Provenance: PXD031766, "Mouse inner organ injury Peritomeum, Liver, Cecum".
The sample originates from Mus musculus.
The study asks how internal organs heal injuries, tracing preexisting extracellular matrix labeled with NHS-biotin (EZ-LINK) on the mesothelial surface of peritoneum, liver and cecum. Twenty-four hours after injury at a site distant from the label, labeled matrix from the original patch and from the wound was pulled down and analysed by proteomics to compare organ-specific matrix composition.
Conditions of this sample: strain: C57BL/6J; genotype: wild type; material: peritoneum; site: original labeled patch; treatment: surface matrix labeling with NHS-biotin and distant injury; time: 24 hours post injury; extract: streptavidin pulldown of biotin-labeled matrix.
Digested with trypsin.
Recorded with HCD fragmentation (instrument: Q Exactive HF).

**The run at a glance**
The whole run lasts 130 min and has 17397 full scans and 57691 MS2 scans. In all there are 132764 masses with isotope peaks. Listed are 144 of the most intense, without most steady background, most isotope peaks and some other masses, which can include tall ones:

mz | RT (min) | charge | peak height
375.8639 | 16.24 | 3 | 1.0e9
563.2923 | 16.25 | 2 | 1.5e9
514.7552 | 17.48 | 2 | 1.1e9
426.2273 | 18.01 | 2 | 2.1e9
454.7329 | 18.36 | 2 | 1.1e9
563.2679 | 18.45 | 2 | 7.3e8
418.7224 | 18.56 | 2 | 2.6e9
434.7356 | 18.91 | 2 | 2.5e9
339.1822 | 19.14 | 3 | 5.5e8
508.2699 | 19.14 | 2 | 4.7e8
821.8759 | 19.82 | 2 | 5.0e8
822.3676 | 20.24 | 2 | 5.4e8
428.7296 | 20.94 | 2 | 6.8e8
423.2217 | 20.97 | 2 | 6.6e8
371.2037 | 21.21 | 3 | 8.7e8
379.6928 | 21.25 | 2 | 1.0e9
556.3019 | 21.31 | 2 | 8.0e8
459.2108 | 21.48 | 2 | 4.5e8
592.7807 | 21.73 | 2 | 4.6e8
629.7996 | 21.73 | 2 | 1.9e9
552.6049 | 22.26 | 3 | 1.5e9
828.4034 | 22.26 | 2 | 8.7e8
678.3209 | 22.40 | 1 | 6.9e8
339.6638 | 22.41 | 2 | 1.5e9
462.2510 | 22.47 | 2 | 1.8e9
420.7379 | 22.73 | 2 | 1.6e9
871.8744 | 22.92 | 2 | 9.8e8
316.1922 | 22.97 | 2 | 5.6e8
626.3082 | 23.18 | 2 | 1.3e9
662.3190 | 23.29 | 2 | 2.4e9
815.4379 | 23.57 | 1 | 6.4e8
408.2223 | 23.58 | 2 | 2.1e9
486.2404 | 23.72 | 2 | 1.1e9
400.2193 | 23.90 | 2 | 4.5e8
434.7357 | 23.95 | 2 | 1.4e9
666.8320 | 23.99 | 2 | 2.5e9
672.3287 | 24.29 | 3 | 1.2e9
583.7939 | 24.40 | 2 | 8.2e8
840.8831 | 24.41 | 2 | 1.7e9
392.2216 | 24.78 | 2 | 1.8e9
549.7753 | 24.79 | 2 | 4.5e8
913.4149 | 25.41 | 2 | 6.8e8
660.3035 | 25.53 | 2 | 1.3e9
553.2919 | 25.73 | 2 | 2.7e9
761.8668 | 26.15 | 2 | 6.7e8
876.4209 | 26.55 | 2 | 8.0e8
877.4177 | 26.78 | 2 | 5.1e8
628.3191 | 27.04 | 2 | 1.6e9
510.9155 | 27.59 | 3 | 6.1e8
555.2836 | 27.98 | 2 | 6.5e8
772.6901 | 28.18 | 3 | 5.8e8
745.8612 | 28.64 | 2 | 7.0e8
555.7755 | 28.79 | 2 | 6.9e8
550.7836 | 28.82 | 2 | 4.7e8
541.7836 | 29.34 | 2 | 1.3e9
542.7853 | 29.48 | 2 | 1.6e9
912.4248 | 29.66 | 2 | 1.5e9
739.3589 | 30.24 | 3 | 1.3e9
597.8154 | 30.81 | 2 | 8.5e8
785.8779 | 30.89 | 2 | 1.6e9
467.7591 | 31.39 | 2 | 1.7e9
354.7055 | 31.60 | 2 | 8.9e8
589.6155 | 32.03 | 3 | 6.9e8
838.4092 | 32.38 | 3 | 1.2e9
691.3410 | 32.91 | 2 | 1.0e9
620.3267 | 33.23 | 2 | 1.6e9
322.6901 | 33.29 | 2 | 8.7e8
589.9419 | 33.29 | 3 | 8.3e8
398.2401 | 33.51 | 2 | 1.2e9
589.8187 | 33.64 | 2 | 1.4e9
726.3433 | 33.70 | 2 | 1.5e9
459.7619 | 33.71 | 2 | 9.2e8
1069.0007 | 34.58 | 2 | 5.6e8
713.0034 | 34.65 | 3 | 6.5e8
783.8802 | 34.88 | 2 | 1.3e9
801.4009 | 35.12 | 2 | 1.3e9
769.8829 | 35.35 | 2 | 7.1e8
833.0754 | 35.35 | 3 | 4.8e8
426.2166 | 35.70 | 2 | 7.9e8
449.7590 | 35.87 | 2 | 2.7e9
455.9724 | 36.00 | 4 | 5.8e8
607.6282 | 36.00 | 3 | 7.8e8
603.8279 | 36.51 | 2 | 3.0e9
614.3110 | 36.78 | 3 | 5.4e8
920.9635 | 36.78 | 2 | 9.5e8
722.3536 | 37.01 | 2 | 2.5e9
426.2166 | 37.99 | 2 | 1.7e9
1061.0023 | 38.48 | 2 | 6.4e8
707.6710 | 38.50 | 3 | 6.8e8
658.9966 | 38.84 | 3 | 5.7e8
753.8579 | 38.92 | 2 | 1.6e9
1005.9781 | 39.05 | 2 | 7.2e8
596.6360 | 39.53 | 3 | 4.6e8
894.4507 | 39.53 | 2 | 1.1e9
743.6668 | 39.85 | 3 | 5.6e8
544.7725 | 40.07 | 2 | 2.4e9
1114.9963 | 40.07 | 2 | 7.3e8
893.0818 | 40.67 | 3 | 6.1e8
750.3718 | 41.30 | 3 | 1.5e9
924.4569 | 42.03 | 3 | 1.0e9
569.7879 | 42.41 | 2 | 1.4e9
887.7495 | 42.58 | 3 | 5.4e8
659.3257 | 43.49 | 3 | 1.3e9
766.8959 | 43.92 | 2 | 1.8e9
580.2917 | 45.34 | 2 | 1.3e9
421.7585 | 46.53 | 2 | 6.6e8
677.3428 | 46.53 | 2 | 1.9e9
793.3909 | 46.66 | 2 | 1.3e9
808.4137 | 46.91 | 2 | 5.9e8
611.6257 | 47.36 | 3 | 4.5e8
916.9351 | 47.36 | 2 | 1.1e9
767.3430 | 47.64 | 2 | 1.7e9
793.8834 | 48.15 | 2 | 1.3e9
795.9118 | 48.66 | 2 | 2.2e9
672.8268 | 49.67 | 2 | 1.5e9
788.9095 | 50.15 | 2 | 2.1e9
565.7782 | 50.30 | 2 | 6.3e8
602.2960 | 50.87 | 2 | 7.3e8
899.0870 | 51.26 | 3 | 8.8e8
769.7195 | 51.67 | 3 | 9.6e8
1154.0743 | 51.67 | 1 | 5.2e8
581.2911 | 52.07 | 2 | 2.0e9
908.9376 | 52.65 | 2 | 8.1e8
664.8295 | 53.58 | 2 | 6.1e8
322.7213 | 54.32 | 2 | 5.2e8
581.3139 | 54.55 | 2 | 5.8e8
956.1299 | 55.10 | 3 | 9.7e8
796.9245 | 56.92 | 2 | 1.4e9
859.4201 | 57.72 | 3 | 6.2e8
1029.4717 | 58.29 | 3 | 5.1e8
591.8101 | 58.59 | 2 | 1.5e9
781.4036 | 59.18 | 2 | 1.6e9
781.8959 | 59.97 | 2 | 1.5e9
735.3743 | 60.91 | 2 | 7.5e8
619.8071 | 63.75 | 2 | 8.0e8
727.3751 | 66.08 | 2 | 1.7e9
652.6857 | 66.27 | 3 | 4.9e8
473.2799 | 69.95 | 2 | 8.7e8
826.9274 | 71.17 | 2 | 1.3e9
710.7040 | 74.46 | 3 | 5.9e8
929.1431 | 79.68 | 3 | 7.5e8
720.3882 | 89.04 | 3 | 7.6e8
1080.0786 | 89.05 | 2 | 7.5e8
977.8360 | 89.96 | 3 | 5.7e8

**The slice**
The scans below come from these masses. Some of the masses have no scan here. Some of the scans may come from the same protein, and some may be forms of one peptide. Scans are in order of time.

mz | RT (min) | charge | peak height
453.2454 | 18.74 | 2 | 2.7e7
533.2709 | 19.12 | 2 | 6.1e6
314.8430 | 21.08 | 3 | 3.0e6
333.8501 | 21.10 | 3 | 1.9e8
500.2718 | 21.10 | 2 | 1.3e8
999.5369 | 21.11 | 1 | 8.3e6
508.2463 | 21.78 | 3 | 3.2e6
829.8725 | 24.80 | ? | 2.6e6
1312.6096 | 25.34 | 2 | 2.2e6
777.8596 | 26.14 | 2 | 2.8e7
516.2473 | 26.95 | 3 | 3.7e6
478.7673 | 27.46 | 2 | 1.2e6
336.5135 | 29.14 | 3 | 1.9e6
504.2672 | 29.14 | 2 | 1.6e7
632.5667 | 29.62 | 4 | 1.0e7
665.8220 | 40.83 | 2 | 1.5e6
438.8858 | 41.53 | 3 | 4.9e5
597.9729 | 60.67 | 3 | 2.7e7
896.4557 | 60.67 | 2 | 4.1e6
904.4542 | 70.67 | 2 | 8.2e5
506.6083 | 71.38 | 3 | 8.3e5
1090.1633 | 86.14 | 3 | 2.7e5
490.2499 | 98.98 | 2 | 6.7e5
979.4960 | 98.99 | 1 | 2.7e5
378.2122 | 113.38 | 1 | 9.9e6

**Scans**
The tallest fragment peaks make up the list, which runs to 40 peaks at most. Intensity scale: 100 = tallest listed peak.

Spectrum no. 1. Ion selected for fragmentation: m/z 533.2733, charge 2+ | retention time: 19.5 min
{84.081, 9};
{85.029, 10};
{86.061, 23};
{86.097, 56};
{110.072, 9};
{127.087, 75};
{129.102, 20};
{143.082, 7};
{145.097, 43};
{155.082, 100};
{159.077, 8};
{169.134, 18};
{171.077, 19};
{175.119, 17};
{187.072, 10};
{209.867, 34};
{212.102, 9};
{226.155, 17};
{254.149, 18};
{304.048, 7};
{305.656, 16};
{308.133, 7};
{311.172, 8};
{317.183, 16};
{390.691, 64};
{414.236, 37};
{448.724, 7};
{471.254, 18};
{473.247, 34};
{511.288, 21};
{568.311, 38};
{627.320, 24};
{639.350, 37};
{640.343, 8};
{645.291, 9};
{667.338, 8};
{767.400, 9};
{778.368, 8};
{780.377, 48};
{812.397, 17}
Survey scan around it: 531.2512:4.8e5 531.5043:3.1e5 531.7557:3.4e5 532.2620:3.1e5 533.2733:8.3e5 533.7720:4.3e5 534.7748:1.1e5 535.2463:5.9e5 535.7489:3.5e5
Fragment matches: a_2 (127.087) | b_2 (155.082) | y_1 (175.119) | a_3 (226.155) | b_3 (254.149) | b_4 (311.172) | y_4 (473.247) | y_6 (627.320) | y_8 (812.397)
Proposed sequence: GPVGQPGP(ox)QGR 40% / GPVGQP(ox)GPQGR 20% / something unlisted 40%
From: Collagen alpha-2(IX) chain (Col9a2, Q07643), if the peptide is right

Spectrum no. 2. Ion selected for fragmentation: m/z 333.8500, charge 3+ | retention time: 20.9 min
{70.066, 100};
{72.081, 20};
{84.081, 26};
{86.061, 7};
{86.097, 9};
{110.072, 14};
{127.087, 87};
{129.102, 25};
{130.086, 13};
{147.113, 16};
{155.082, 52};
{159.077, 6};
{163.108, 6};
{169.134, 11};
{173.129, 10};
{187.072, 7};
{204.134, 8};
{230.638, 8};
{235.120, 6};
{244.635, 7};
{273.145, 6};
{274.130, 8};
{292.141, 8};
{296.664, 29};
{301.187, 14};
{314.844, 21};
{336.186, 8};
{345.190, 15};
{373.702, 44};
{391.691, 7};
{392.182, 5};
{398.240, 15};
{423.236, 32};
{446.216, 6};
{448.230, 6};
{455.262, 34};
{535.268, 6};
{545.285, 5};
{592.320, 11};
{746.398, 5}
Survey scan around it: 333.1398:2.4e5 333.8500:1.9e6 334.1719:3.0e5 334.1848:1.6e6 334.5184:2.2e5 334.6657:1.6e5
Fragment matches: imm P (70.066) | imm V (72.081) | imm K-NH3 (84.081) | imm H (110.072) | a_2 (127.087) | y_1-H2O (129.102) | y_1-NH3 (130.086) | y_1 (147.113) | b_2 (155.082) | y_2 (204.134) | int PH (235.120) | b_6^2 (273.145) | int GPH (292.141) | y_6^2 (296.664) | y_3 (301.187) | y_10^3 (314.844) | y_7^2 (345.190) | y_8^2 (373.702) | y_4 (398.240) | y_9^2 (423.236) | y_5 (455.262) | b_6 (545.285) | y_6 (592.320) | y_8 (746.398)
Proposed sequence: GPVGPHGPPGK 99%
From: Collagen alpha-1(III) chain (Col3a1, P08121)

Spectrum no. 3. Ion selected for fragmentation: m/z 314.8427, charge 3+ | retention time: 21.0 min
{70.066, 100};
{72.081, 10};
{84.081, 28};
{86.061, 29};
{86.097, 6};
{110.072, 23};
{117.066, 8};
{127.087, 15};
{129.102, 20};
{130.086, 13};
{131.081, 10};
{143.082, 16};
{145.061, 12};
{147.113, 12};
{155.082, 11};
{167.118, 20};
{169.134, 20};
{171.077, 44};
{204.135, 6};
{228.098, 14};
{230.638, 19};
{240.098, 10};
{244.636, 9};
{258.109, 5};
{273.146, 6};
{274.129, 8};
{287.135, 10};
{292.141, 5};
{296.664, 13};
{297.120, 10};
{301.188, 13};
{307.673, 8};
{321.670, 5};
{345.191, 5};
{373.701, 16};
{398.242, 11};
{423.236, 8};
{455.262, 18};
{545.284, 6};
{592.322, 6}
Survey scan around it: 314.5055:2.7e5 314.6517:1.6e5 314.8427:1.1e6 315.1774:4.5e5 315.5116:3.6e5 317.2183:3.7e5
Compared with scan 2, the neutral mass is about 57.02 Da lighter. The two peak together, so the shorter may have broken off the longer in the ion source. Shared peaks include that scan's y_3, y_4, y_5, y_6, y_6^2, y_7^2, y_8^2 and y_9^2. Shifted by that mass, divided by the ion's charge: that scan's b_6^2 to 244.636 (b_5^2 here).
Fragment matches: imm P (70.066) | imm V (72.081) | imm K-NH3 (84.081) | imm H (110.072) | int GP-CO (127.087) | y_1-H2O (129.102) | y_1-NH3 (130.086) | y_1 (147.113) | int GP (155.082) | a_2 (169.134) | y_2 (204.135) | b_5^2 (244.636) | b_6^2 (273.146) | int GPH (292.141) | y_6^2 (296.664) | y_3 (301.188) | b_7^2 (321.670) | y_7^2 (345.191) | y_8^2 (373.701) | y_4 (398.242) | y_9^2 (423.236) | y_5 (455.262) | b_6 (545.284) | y_6 (592.322)
Proposed sequence: PVGPHGPPGK 99%
From: Collagen alpha-1(III) chain (Col3a1, P08121)

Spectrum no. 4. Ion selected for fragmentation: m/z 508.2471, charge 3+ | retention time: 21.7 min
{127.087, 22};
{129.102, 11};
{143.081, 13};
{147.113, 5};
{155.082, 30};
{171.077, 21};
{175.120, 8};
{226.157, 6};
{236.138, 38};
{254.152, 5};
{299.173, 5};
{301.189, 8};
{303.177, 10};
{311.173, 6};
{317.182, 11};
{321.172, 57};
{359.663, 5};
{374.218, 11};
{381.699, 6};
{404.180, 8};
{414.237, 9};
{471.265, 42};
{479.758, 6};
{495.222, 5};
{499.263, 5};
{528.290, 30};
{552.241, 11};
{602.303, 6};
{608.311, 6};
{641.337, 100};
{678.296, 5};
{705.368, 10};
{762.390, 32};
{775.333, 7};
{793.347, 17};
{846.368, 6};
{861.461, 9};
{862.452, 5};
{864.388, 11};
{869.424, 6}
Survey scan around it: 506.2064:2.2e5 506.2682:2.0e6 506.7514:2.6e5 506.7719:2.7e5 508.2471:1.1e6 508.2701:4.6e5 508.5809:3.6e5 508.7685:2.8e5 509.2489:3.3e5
Fragment matches: int GP-CO (127.087) | int P(ox)G-CO (143.081) | int GP (155.082) | int P(ox)G (171.077) | y_1 (175.120) | y_5^2 (236.138) | y_3 (303.177) | y_7^2 (321.172) | y_4 (374.218) | y_5 (471.265) | b_6-H2O (495.222) | y_6 (528.290) | b_7-H2O (552.241) | y_7 (641.337) | b_10-H2O (793.347) | b_11-H2O (864.388)
Proposed sequence: GETGPAGPSGAP(ox)GPAGAR 40% / something unlisted 60%
From: Collagen alpha-1(III) chain (Col3a1, P08121), if the peptide is right

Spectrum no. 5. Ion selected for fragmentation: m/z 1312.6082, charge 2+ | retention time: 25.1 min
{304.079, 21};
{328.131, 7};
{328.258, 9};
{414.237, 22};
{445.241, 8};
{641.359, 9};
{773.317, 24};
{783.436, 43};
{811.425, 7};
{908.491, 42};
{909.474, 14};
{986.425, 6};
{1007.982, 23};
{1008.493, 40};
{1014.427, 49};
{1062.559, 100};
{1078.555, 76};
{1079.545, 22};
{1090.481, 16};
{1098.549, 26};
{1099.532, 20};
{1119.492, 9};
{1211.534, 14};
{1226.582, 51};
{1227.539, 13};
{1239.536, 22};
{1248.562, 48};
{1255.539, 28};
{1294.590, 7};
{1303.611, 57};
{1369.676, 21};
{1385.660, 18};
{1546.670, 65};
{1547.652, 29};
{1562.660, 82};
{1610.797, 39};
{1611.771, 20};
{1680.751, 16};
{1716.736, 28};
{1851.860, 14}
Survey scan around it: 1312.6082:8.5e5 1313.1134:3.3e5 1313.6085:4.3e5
Fragment matches: y_5 (445.241) | y_7 (641.359) | b_8 (773.317) | y_9 (811.425) | y_10 (908.491) | a_11 (986.425) | b_11 (1014.427) | y_12 (1062.559) | b_24^2 (1090.481) | y_27^2 (1226.582) | a_14 (1227.539) | b_28^2 (1239.536) | b_14 (1255.539) | precursor-H2O^2 (1303.611) | y_15 (1369.676) | b_17 (1562.660) | y_18 (1610.797) | b_19 (1716.736)
Proposed sequence: GDRGENGSP(ox)GAP(ox)GAP(ox)GHPGPP(ox)GPVGPSGK 15% / GDRGENGSP(ox)GAP(ox)GAPGHP(ox)GPP(ox)GPVGPSGK 10% / GDRGENGSP(ox)GAPGAP(ox)GHP(ox)GPP(ox)GPVGPSGK 10% / something unlisted 65%
From: Collagen alpha-1(III) chain (Col3a1, P08121), if the peptide is right

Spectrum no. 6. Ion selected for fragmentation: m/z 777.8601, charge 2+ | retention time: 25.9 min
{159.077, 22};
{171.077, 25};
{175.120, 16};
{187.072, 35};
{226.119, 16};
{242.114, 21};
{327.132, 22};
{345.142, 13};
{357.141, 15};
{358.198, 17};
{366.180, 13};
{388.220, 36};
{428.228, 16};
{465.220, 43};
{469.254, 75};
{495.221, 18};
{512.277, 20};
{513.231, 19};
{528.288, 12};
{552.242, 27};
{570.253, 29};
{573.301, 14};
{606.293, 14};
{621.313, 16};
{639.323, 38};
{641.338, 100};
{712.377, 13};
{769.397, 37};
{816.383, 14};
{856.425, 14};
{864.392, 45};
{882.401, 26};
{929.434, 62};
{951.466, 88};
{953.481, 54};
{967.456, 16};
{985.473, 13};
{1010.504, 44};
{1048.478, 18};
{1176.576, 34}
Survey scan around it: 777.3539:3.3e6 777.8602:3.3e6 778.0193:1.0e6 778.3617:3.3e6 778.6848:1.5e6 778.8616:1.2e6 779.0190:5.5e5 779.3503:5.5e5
Fragment matches: none made
Proposed sequence: unknown

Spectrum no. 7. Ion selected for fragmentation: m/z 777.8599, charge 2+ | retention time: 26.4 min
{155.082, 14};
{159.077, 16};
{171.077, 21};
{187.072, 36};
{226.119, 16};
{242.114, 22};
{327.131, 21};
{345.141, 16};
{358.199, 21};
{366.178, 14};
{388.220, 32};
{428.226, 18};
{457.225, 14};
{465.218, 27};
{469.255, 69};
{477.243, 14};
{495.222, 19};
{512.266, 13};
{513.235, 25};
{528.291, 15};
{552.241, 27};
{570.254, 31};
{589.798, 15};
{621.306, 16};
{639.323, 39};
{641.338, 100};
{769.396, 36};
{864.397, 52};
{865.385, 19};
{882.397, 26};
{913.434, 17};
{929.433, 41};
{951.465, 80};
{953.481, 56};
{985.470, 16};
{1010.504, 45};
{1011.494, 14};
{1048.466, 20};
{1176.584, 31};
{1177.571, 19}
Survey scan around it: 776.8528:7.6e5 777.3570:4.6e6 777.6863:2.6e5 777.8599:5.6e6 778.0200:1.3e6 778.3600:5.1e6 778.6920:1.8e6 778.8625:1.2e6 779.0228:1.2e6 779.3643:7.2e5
Fragment matches: none made
Proposed sequence: unidentified

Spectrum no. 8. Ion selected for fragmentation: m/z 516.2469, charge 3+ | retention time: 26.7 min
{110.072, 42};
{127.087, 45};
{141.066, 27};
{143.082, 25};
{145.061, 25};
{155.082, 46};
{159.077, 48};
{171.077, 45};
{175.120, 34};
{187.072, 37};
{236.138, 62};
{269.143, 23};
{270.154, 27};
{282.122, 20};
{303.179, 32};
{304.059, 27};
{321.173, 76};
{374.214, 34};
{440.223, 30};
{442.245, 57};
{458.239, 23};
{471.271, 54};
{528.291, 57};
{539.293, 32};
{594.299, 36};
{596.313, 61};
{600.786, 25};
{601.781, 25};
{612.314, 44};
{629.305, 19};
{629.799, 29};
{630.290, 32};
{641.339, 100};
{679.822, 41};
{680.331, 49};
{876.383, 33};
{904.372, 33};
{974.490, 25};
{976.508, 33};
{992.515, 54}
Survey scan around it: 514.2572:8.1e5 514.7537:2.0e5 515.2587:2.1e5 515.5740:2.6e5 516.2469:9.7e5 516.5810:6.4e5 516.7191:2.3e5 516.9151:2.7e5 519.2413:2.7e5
Fragment matches: imm H (110.072) | a_2 (145.061) | y_1 (175.120) | y_5^2 (270.154) | int SGH (282.122) | y_4 (442.245) | y_5 (539.293) | y_6 (596.313) | y_10 (992.515)
Proposed sequence: DGTSGHP(ox)GP(ox)IGPP(ox)GPR 30% / something unlisted 70%
From: Collagen alpha-1(III) chain (Col3a1, P08121), if the peptide is right

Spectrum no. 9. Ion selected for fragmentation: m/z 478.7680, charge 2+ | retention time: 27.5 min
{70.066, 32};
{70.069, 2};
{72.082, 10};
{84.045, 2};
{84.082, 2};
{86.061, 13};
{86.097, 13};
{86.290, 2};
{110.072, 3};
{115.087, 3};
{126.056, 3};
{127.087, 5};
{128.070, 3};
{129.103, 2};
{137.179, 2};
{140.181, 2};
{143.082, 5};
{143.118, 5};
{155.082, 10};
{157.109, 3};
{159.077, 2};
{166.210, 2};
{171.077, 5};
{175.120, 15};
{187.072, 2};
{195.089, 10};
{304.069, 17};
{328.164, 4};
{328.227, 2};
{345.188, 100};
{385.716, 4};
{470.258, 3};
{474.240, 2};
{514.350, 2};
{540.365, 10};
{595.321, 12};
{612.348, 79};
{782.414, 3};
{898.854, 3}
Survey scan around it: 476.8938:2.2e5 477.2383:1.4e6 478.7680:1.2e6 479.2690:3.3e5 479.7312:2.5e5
Fragment matches: none made
Proposed sequence: unknown

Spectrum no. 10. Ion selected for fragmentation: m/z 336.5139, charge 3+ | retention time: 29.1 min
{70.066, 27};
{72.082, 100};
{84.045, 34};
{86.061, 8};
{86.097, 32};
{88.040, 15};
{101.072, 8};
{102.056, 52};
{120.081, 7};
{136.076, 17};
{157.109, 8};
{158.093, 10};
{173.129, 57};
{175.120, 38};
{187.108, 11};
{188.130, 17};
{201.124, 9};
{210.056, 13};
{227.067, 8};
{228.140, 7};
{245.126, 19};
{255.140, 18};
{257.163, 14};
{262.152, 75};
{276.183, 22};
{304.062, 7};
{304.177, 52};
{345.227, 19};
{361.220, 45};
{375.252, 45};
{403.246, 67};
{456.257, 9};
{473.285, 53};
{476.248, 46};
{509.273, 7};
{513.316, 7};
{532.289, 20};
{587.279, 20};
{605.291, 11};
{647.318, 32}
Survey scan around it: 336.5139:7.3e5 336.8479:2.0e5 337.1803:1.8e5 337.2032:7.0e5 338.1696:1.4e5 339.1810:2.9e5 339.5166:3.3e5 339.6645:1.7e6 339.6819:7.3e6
Fragment matches: imm V (72.082) | imm E-H2O (84.045) | imm D (88.040) | imm E (102.056) | imm F (120.081) | y_1-H2O (157.109) | y_1-NH3 (158.093) | y_1 (175.120) | int VS (187.108) | y_2-NH3 (245.126) | y_2 (262.152) | a_2 (276.183) | b_2 (304.177) | y_3 (361.220) | a_3 (375.252) | b_3 (403.246) | y_4 (476.248) | b_4 (532.289) | y_5-H2O (587.279) | y_5 (605.291) | b_5 (647.318)
Proposed sequence: RFVEDVSR 99%
From: Collagen alpha-2(VI) chain (Col6a2, Q02788)

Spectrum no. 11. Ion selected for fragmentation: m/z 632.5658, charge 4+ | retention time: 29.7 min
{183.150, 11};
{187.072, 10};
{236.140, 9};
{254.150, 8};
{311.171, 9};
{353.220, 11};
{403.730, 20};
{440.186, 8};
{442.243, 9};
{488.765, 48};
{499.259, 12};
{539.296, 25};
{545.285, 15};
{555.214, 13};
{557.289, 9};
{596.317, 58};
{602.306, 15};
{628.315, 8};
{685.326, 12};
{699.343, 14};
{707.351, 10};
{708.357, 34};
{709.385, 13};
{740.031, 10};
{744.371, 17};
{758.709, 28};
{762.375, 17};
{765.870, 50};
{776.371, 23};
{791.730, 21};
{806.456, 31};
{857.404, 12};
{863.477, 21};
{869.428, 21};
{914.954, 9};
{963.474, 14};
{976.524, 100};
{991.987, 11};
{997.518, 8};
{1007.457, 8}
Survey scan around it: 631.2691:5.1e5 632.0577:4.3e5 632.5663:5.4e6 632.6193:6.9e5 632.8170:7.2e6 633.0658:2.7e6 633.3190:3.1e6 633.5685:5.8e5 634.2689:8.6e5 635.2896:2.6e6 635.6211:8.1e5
Fragment matches: b_3-H2O (236.140) | b_3 (254.150) | b_4 (311.171) | y_8^2 (403.730) | y_4 (442.243) | y_10^2 (488.765) | b_11^2 (499.259) | y_5 (539.296) | b_6 (545.285) | y_11^2 (557.289) | y_6 (596.317) | b_7 (602.306) | precursor-NH3^4 (628.315) | y_15-H2O^2 (699.343) | y_22^3 (707.351) | y_15^2 (708.357) | y_24^3 (758.709) | y_16^2 (765.870) | b_17^2 (776.371) | y_25^3 (791.730) | y_8 (806.456) | y_9 (863.477) | b_10 (869.428) | y_19^2 (914.954) | y_20^2 (963.474) | y_10 (976.524) | y_21^2 (991.987) | b_11 (997.518)
Proposed sequence: GPVGPHGPP(ox)GKDGTSGHP(ox)GPIGPP(ox)GPR 65% / something unlisted 35%
From: Collagen alpha-1(III) chain (Col3a1, P08121), if the peptide is right

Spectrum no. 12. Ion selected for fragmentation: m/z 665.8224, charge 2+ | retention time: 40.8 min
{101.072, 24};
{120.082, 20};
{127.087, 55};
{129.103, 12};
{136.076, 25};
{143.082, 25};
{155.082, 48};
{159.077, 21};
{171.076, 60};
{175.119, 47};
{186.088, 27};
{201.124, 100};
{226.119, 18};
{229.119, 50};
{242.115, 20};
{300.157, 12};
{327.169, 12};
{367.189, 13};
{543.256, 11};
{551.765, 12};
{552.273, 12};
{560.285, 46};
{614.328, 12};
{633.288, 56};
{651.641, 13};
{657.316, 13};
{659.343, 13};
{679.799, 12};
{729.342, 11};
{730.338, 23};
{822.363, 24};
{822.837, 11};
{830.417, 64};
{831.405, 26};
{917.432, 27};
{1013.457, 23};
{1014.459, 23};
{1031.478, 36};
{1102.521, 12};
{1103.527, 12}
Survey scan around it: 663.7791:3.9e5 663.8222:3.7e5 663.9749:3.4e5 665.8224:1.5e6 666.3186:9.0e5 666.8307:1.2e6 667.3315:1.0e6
Fragment matches: imm Y (136.076) | y_1 (175.119) | a_2 (201.124) | b_2 (229.119) | b_3 (300.157) | y_9-NH3^2 (543.256) | y_9^2 (551.765) | precursor-NH3^2 (657.316) | y_6 (830.417) | y_7 (917.432) | y_8-NH3 (1014.459) | y_8 (1031.478) | y_9 (1102.521) | y_9 M+1 (1103.527)
Proposed sequence: DIANSP(ox)HELYR 40% / DIANSPH(ox)ELYR 25% / something unlisted 35%
From: Collagen alpha-2(VI) chain (Col6a2, Q02788), if the peptide is right

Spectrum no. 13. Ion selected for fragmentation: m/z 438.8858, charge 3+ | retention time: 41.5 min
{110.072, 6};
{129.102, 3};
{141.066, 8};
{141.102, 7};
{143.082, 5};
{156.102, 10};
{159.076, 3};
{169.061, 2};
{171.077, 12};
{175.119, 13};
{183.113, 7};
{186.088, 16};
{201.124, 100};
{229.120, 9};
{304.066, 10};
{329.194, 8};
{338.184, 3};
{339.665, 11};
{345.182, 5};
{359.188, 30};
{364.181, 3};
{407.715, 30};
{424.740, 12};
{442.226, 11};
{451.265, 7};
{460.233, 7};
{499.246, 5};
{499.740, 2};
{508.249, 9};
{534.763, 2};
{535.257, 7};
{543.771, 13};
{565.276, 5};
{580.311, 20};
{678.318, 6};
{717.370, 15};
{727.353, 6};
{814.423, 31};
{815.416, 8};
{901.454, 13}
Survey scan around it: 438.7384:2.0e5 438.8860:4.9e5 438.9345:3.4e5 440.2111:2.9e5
Fragment matches: imm H (110.072) | y_1 (175.119) | int AN (186.088) | a_2 (201.124) | b_2 (229.120) | y_2 (338.184) | y_5^2 (359.188) | y_6^2 (407.715) | y_7-H2O^2 (442.226) | y_3 (451.265) | y_8-H2O^2 (499.246) | y_8-NH3^2 (499.740) | y_8^2 (508.249) | y_9-H2O^2 (534.763) | y_9-NH3^2 (535.257) | y_9^2 (543.771) | y_4 (580.311) | y_5 (717.370) | y_6 (814.423) | y_7 (901.454)
Proposed sequence: DIANSPHELYR 99%
From: Collagen alpha-2(VI) chain (Col6a2, Q02788)

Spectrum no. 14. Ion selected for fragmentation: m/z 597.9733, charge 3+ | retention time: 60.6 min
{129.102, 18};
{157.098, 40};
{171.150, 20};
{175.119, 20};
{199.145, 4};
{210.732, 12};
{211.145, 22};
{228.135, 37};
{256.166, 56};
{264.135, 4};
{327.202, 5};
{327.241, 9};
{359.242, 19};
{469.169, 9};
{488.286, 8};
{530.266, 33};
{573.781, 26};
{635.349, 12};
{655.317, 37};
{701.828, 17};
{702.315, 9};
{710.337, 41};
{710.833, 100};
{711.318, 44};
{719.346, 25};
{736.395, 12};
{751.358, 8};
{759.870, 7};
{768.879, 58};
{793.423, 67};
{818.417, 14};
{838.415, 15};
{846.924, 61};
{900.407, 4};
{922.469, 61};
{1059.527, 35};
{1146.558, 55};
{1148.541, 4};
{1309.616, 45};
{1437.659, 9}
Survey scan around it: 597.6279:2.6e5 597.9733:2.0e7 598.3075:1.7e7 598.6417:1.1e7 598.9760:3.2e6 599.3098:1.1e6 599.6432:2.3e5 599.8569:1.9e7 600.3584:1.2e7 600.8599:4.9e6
Fragment matches: a_2 (129.102) | b_2 (157.098) | int VV-CO (171.150) | y_1 (175.119) | int VV (199.145) | int VQ (228.135) | b_3 (256.166) | int VVQ (327.202) | y_3 (359.242) | y_4 (488.286) | y_9^2 (530.266) | y_10^2 (573.781) | y_5 (635.349) | y_11^2 (655.317) | y_12-H2O^2 (710.337) | y_12-NH3^2 (710.833) | y_12^2 (719.346) | y_6 (736.395) | y_13-H2O^2 (759.870) | y_13^2 (768.879) | y_7 (793.423) | y_14^2 (818.417) | y_15-NH3^2 (838.415) | y_15^2 (846.924) | y_8 (922.469) | y_9 (1059.527) | y_10 (1146.558) | y_11 (1309.616)
Proposed sequence: VGVVQYSHEGTFEAIR 99%
From: Collagen alpha-2(VI) chain (Col6a2, Q02788)

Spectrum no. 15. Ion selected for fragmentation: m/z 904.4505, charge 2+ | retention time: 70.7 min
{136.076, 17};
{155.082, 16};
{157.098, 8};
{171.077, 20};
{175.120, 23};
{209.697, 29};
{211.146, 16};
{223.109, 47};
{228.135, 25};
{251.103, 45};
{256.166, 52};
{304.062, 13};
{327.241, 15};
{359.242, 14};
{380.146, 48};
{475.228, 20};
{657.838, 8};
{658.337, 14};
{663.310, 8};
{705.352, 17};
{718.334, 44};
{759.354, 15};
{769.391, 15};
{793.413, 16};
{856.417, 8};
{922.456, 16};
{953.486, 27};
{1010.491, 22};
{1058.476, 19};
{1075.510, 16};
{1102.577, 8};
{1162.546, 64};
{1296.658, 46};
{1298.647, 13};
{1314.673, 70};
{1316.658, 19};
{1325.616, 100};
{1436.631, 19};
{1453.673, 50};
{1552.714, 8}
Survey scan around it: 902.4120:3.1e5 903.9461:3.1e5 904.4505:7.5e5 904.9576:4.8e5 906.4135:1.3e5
Against scan 14, this peptide measures about 15.99 Da heavier. Recurring here: scan 14's b_2, b_3, y_1, y_3, y_7 and y_8. Shifted by that mass, divided by the ion's charge: that scan's y_9 to 1075.510, y_10 to 1162.546, y_11 to 1325.616, y_11^2 to 663.310.
Fragment matches: imm Y (136.076) | b_2 (157.098) | y_1 (175.120) | int YS-CO (223.109) | int VQ (228.135) | int YS (251.103) | b_3 (256.166) | y_3 (359.242) | y_11^2 (663.310) | y_12-H2O^2 (718.334) | y_7 (793.413) | y_8 (922.456) | y_9-NH3 (1058.476) | y_9 (1075.510) | y_10 (1162.546) | y_11 (1325.616) | y_12-NH3 (1436.631) | y_12 (1453.673) | y_13 (1552.714)
Proposed sequence: VGVVQYSH(ox)EGTFEAIR 90%
From: Collagen alpha-2(VI) chain (Col6a2, Q02788)

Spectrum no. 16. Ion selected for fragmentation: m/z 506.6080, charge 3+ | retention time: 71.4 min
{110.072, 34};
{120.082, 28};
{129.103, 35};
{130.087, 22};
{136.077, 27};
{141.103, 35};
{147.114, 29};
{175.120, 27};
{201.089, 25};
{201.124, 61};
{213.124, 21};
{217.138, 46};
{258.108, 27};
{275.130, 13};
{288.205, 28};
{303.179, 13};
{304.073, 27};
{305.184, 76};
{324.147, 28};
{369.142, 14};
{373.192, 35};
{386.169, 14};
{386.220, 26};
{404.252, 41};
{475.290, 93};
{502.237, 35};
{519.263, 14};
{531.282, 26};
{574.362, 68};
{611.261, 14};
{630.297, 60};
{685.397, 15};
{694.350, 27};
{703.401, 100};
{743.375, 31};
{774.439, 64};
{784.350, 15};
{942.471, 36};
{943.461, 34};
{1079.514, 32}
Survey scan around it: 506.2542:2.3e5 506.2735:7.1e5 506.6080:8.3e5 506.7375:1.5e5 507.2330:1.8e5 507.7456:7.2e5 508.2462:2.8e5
Fragment matches: y_1-H2O (129.103) | y_1-NH3 (130.087) | y_1 (147.114) | int AE (201.089) | y_2-NH3 (201.124) | a_2 (217.138) | int QE (258.108) | y_3 (305.184) | b_3 (373.192) | int QEQ (386.169) | y_4 (404.252) | y_5 (475.290) | b_4 (502.237) | y_6 (574.362) | b_5 (630.297) | y_7-H2O (685.397) | y_7 (703.401) | b_6 (743.375) | y_8 (774.439) | b_8 (943.461)
Proposed sequence: MIQEQLAEVAVSAK as its M+1 isotope 99%
From: Collagen alpha-2(IX) chain (Col9a2, Q07643)

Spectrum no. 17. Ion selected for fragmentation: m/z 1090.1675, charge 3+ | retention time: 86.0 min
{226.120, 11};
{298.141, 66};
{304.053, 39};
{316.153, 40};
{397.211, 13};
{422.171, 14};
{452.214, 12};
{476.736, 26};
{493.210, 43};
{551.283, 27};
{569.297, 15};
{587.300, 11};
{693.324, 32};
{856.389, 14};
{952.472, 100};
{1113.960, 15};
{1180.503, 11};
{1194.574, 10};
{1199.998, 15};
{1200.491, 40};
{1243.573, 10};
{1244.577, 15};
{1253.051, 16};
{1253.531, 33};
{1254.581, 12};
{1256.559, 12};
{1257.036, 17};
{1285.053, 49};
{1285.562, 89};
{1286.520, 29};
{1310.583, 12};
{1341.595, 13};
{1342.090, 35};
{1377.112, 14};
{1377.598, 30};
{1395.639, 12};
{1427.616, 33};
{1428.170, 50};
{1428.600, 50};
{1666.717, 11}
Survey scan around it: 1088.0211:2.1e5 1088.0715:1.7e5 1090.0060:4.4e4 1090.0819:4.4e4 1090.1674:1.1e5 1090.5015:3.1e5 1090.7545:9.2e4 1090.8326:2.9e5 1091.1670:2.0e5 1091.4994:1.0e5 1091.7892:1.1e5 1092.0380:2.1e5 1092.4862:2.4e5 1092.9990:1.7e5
Fragment matches: b_3-H2O (298.141) | b_3 (316.153) | b_4-H2O (397.211) | y_3 (422.171) | y_4 (493.210) | b_6-H2O (569.297) | b_6 (587.300) | y_6 (693.324) | y_7 (856.389) | y_18^2 (1113.960) | y_20^2 (1199.998) | y_20^2 M+1 (1200.491) | y_22-CH4SO^2 (1253.051) | y_21^2 (1256.559) | y_22^2 (1285.053) | y_22^2 M+1 (1285.562) | y_23^2 (1341.595) | y_23^2 M+1 (1342.090) | y_24^2 (1377.112) | y_25-CH4SO^2 (1395.639) | y_25^2 (1427.616) | y_14 (1666.717)
Proposed sequence: DVTVTAIGIGDM(ox)FHETHESENLYSIAC(cam)DK 65% / DVTVTAIGIGDMFH(ox)ETHESENLYSIAC(cam)DK 15% / DVTVTAIGIGDMFHETH(ox)ESENLYSIAC(cam)DK 10%
From: Collagen alpha-2(VI) chain (Col6a2, Q02788)

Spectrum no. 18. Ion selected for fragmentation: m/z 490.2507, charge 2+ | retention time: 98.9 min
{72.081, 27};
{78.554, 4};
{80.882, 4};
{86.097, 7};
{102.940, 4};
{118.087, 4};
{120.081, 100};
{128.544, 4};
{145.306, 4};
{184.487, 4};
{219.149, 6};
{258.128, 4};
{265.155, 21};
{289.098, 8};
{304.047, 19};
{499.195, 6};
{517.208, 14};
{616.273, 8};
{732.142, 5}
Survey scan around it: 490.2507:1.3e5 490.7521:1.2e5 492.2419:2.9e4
Fragment matches: imm V (72.081) | imm L/I (86.097) | y_1 (118.087) | imm F (120.081) | y_2 (265.155) | b_3 (289.098) | b_5-H2O (499.195) | b_5 (517.208) | b_6 (616.273)
Proposed sequence: C(cam)GALDVVFV 99%
From: Collagen alpha-2(VI) chain (Col6a2, Q02788)

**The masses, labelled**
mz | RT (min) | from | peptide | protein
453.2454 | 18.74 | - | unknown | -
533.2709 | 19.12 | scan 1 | GPVGQPGP(ox)QGR (only a guess) | Col9a2, if the peptide is right
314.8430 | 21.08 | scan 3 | PVGPHGPPGK | Col3a1
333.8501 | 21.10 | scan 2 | GPVGPHGPPGK | Col3a1
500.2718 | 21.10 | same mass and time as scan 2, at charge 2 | GPVGPHGPPGK | Col3a1
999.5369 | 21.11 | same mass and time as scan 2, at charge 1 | GPVGPHGPPGK | Col3a1
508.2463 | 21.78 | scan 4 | GETGPAGPSGAP(ox)GPAGAR (only a guess) | Col3a1, if the peptide is right
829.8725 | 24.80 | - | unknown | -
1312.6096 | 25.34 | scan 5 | GDRGENGSP(ox)GAP(ox)GAP(ox)GHPGPP(ox)GPVGPSGK (only a guess) | Col3a1, if the peptide is right
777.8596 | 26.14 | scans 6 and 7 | unknown | -
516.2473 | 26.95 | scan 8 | DGTSGHP(ox)GP(ox)IGPP(ox)GPR (only a guess) | Col3a1, if the peptide is right
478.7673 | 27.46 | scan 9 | unknown | -
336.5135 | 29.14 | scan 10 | RFVEDVSR | Col6a2
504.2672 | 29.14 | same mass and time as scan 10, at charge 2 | RFVEDVSR | Col6a2
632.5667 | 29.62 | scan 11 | GPVGPHGPP(ox)GKDGTSGHP(ox)GPIGPP(ox)GPR (uncertain) | Col3a1, if the peptide is right
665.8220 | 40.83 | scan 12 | DIANSP(ox)HELYR (only a guess) | Col6a2, if the peptide is right
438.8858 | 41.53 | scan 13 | DIANSPHELYR | Col6a2
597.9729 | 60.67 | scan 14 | VGVVQYSHEGTFEAIR | Col6a2
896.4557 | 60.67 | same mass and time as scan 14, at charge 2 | VGVVQYSHEGTFEAIR | Col6a2
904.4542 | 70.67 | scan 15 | VGVVQYSH(ox)EGTFEAIR | Col6a2
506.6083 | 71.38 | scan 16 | MIQEQLAEVAVSAK as its M+1 isotope | Col9a2
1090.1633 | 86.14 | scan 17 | DVTVTAIGIGDM(ox)FHETHESENLYSIAC(cam)DK (site uncertain) | Col6a2
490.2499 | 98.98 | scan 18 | C(cam)GALDVVFV | Col6a2
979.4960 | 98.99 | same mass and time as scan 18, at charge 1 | C(cam)GALDVVFV | Col6a2
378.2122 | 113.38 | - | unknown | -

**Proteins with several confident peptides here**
- Scans 2 and 3: 2 peptides of Collagen alpha-1(III) chain (Col3a1, P08121). These scans cover residues 1139-1149 of its 1464 residues. Scans 4, 5, 8 and 11 may belong here too.
- Scans 10, 13, 14, 15, 17 and 18: 5 peptides of Collagen alpha-2(VI) chain (Col6a2, Q02788). These scans cover residues 218-228, 626-634, 675-690, 766-794 and 869-876 of its 1034 residues. Scan 12 may belong here too.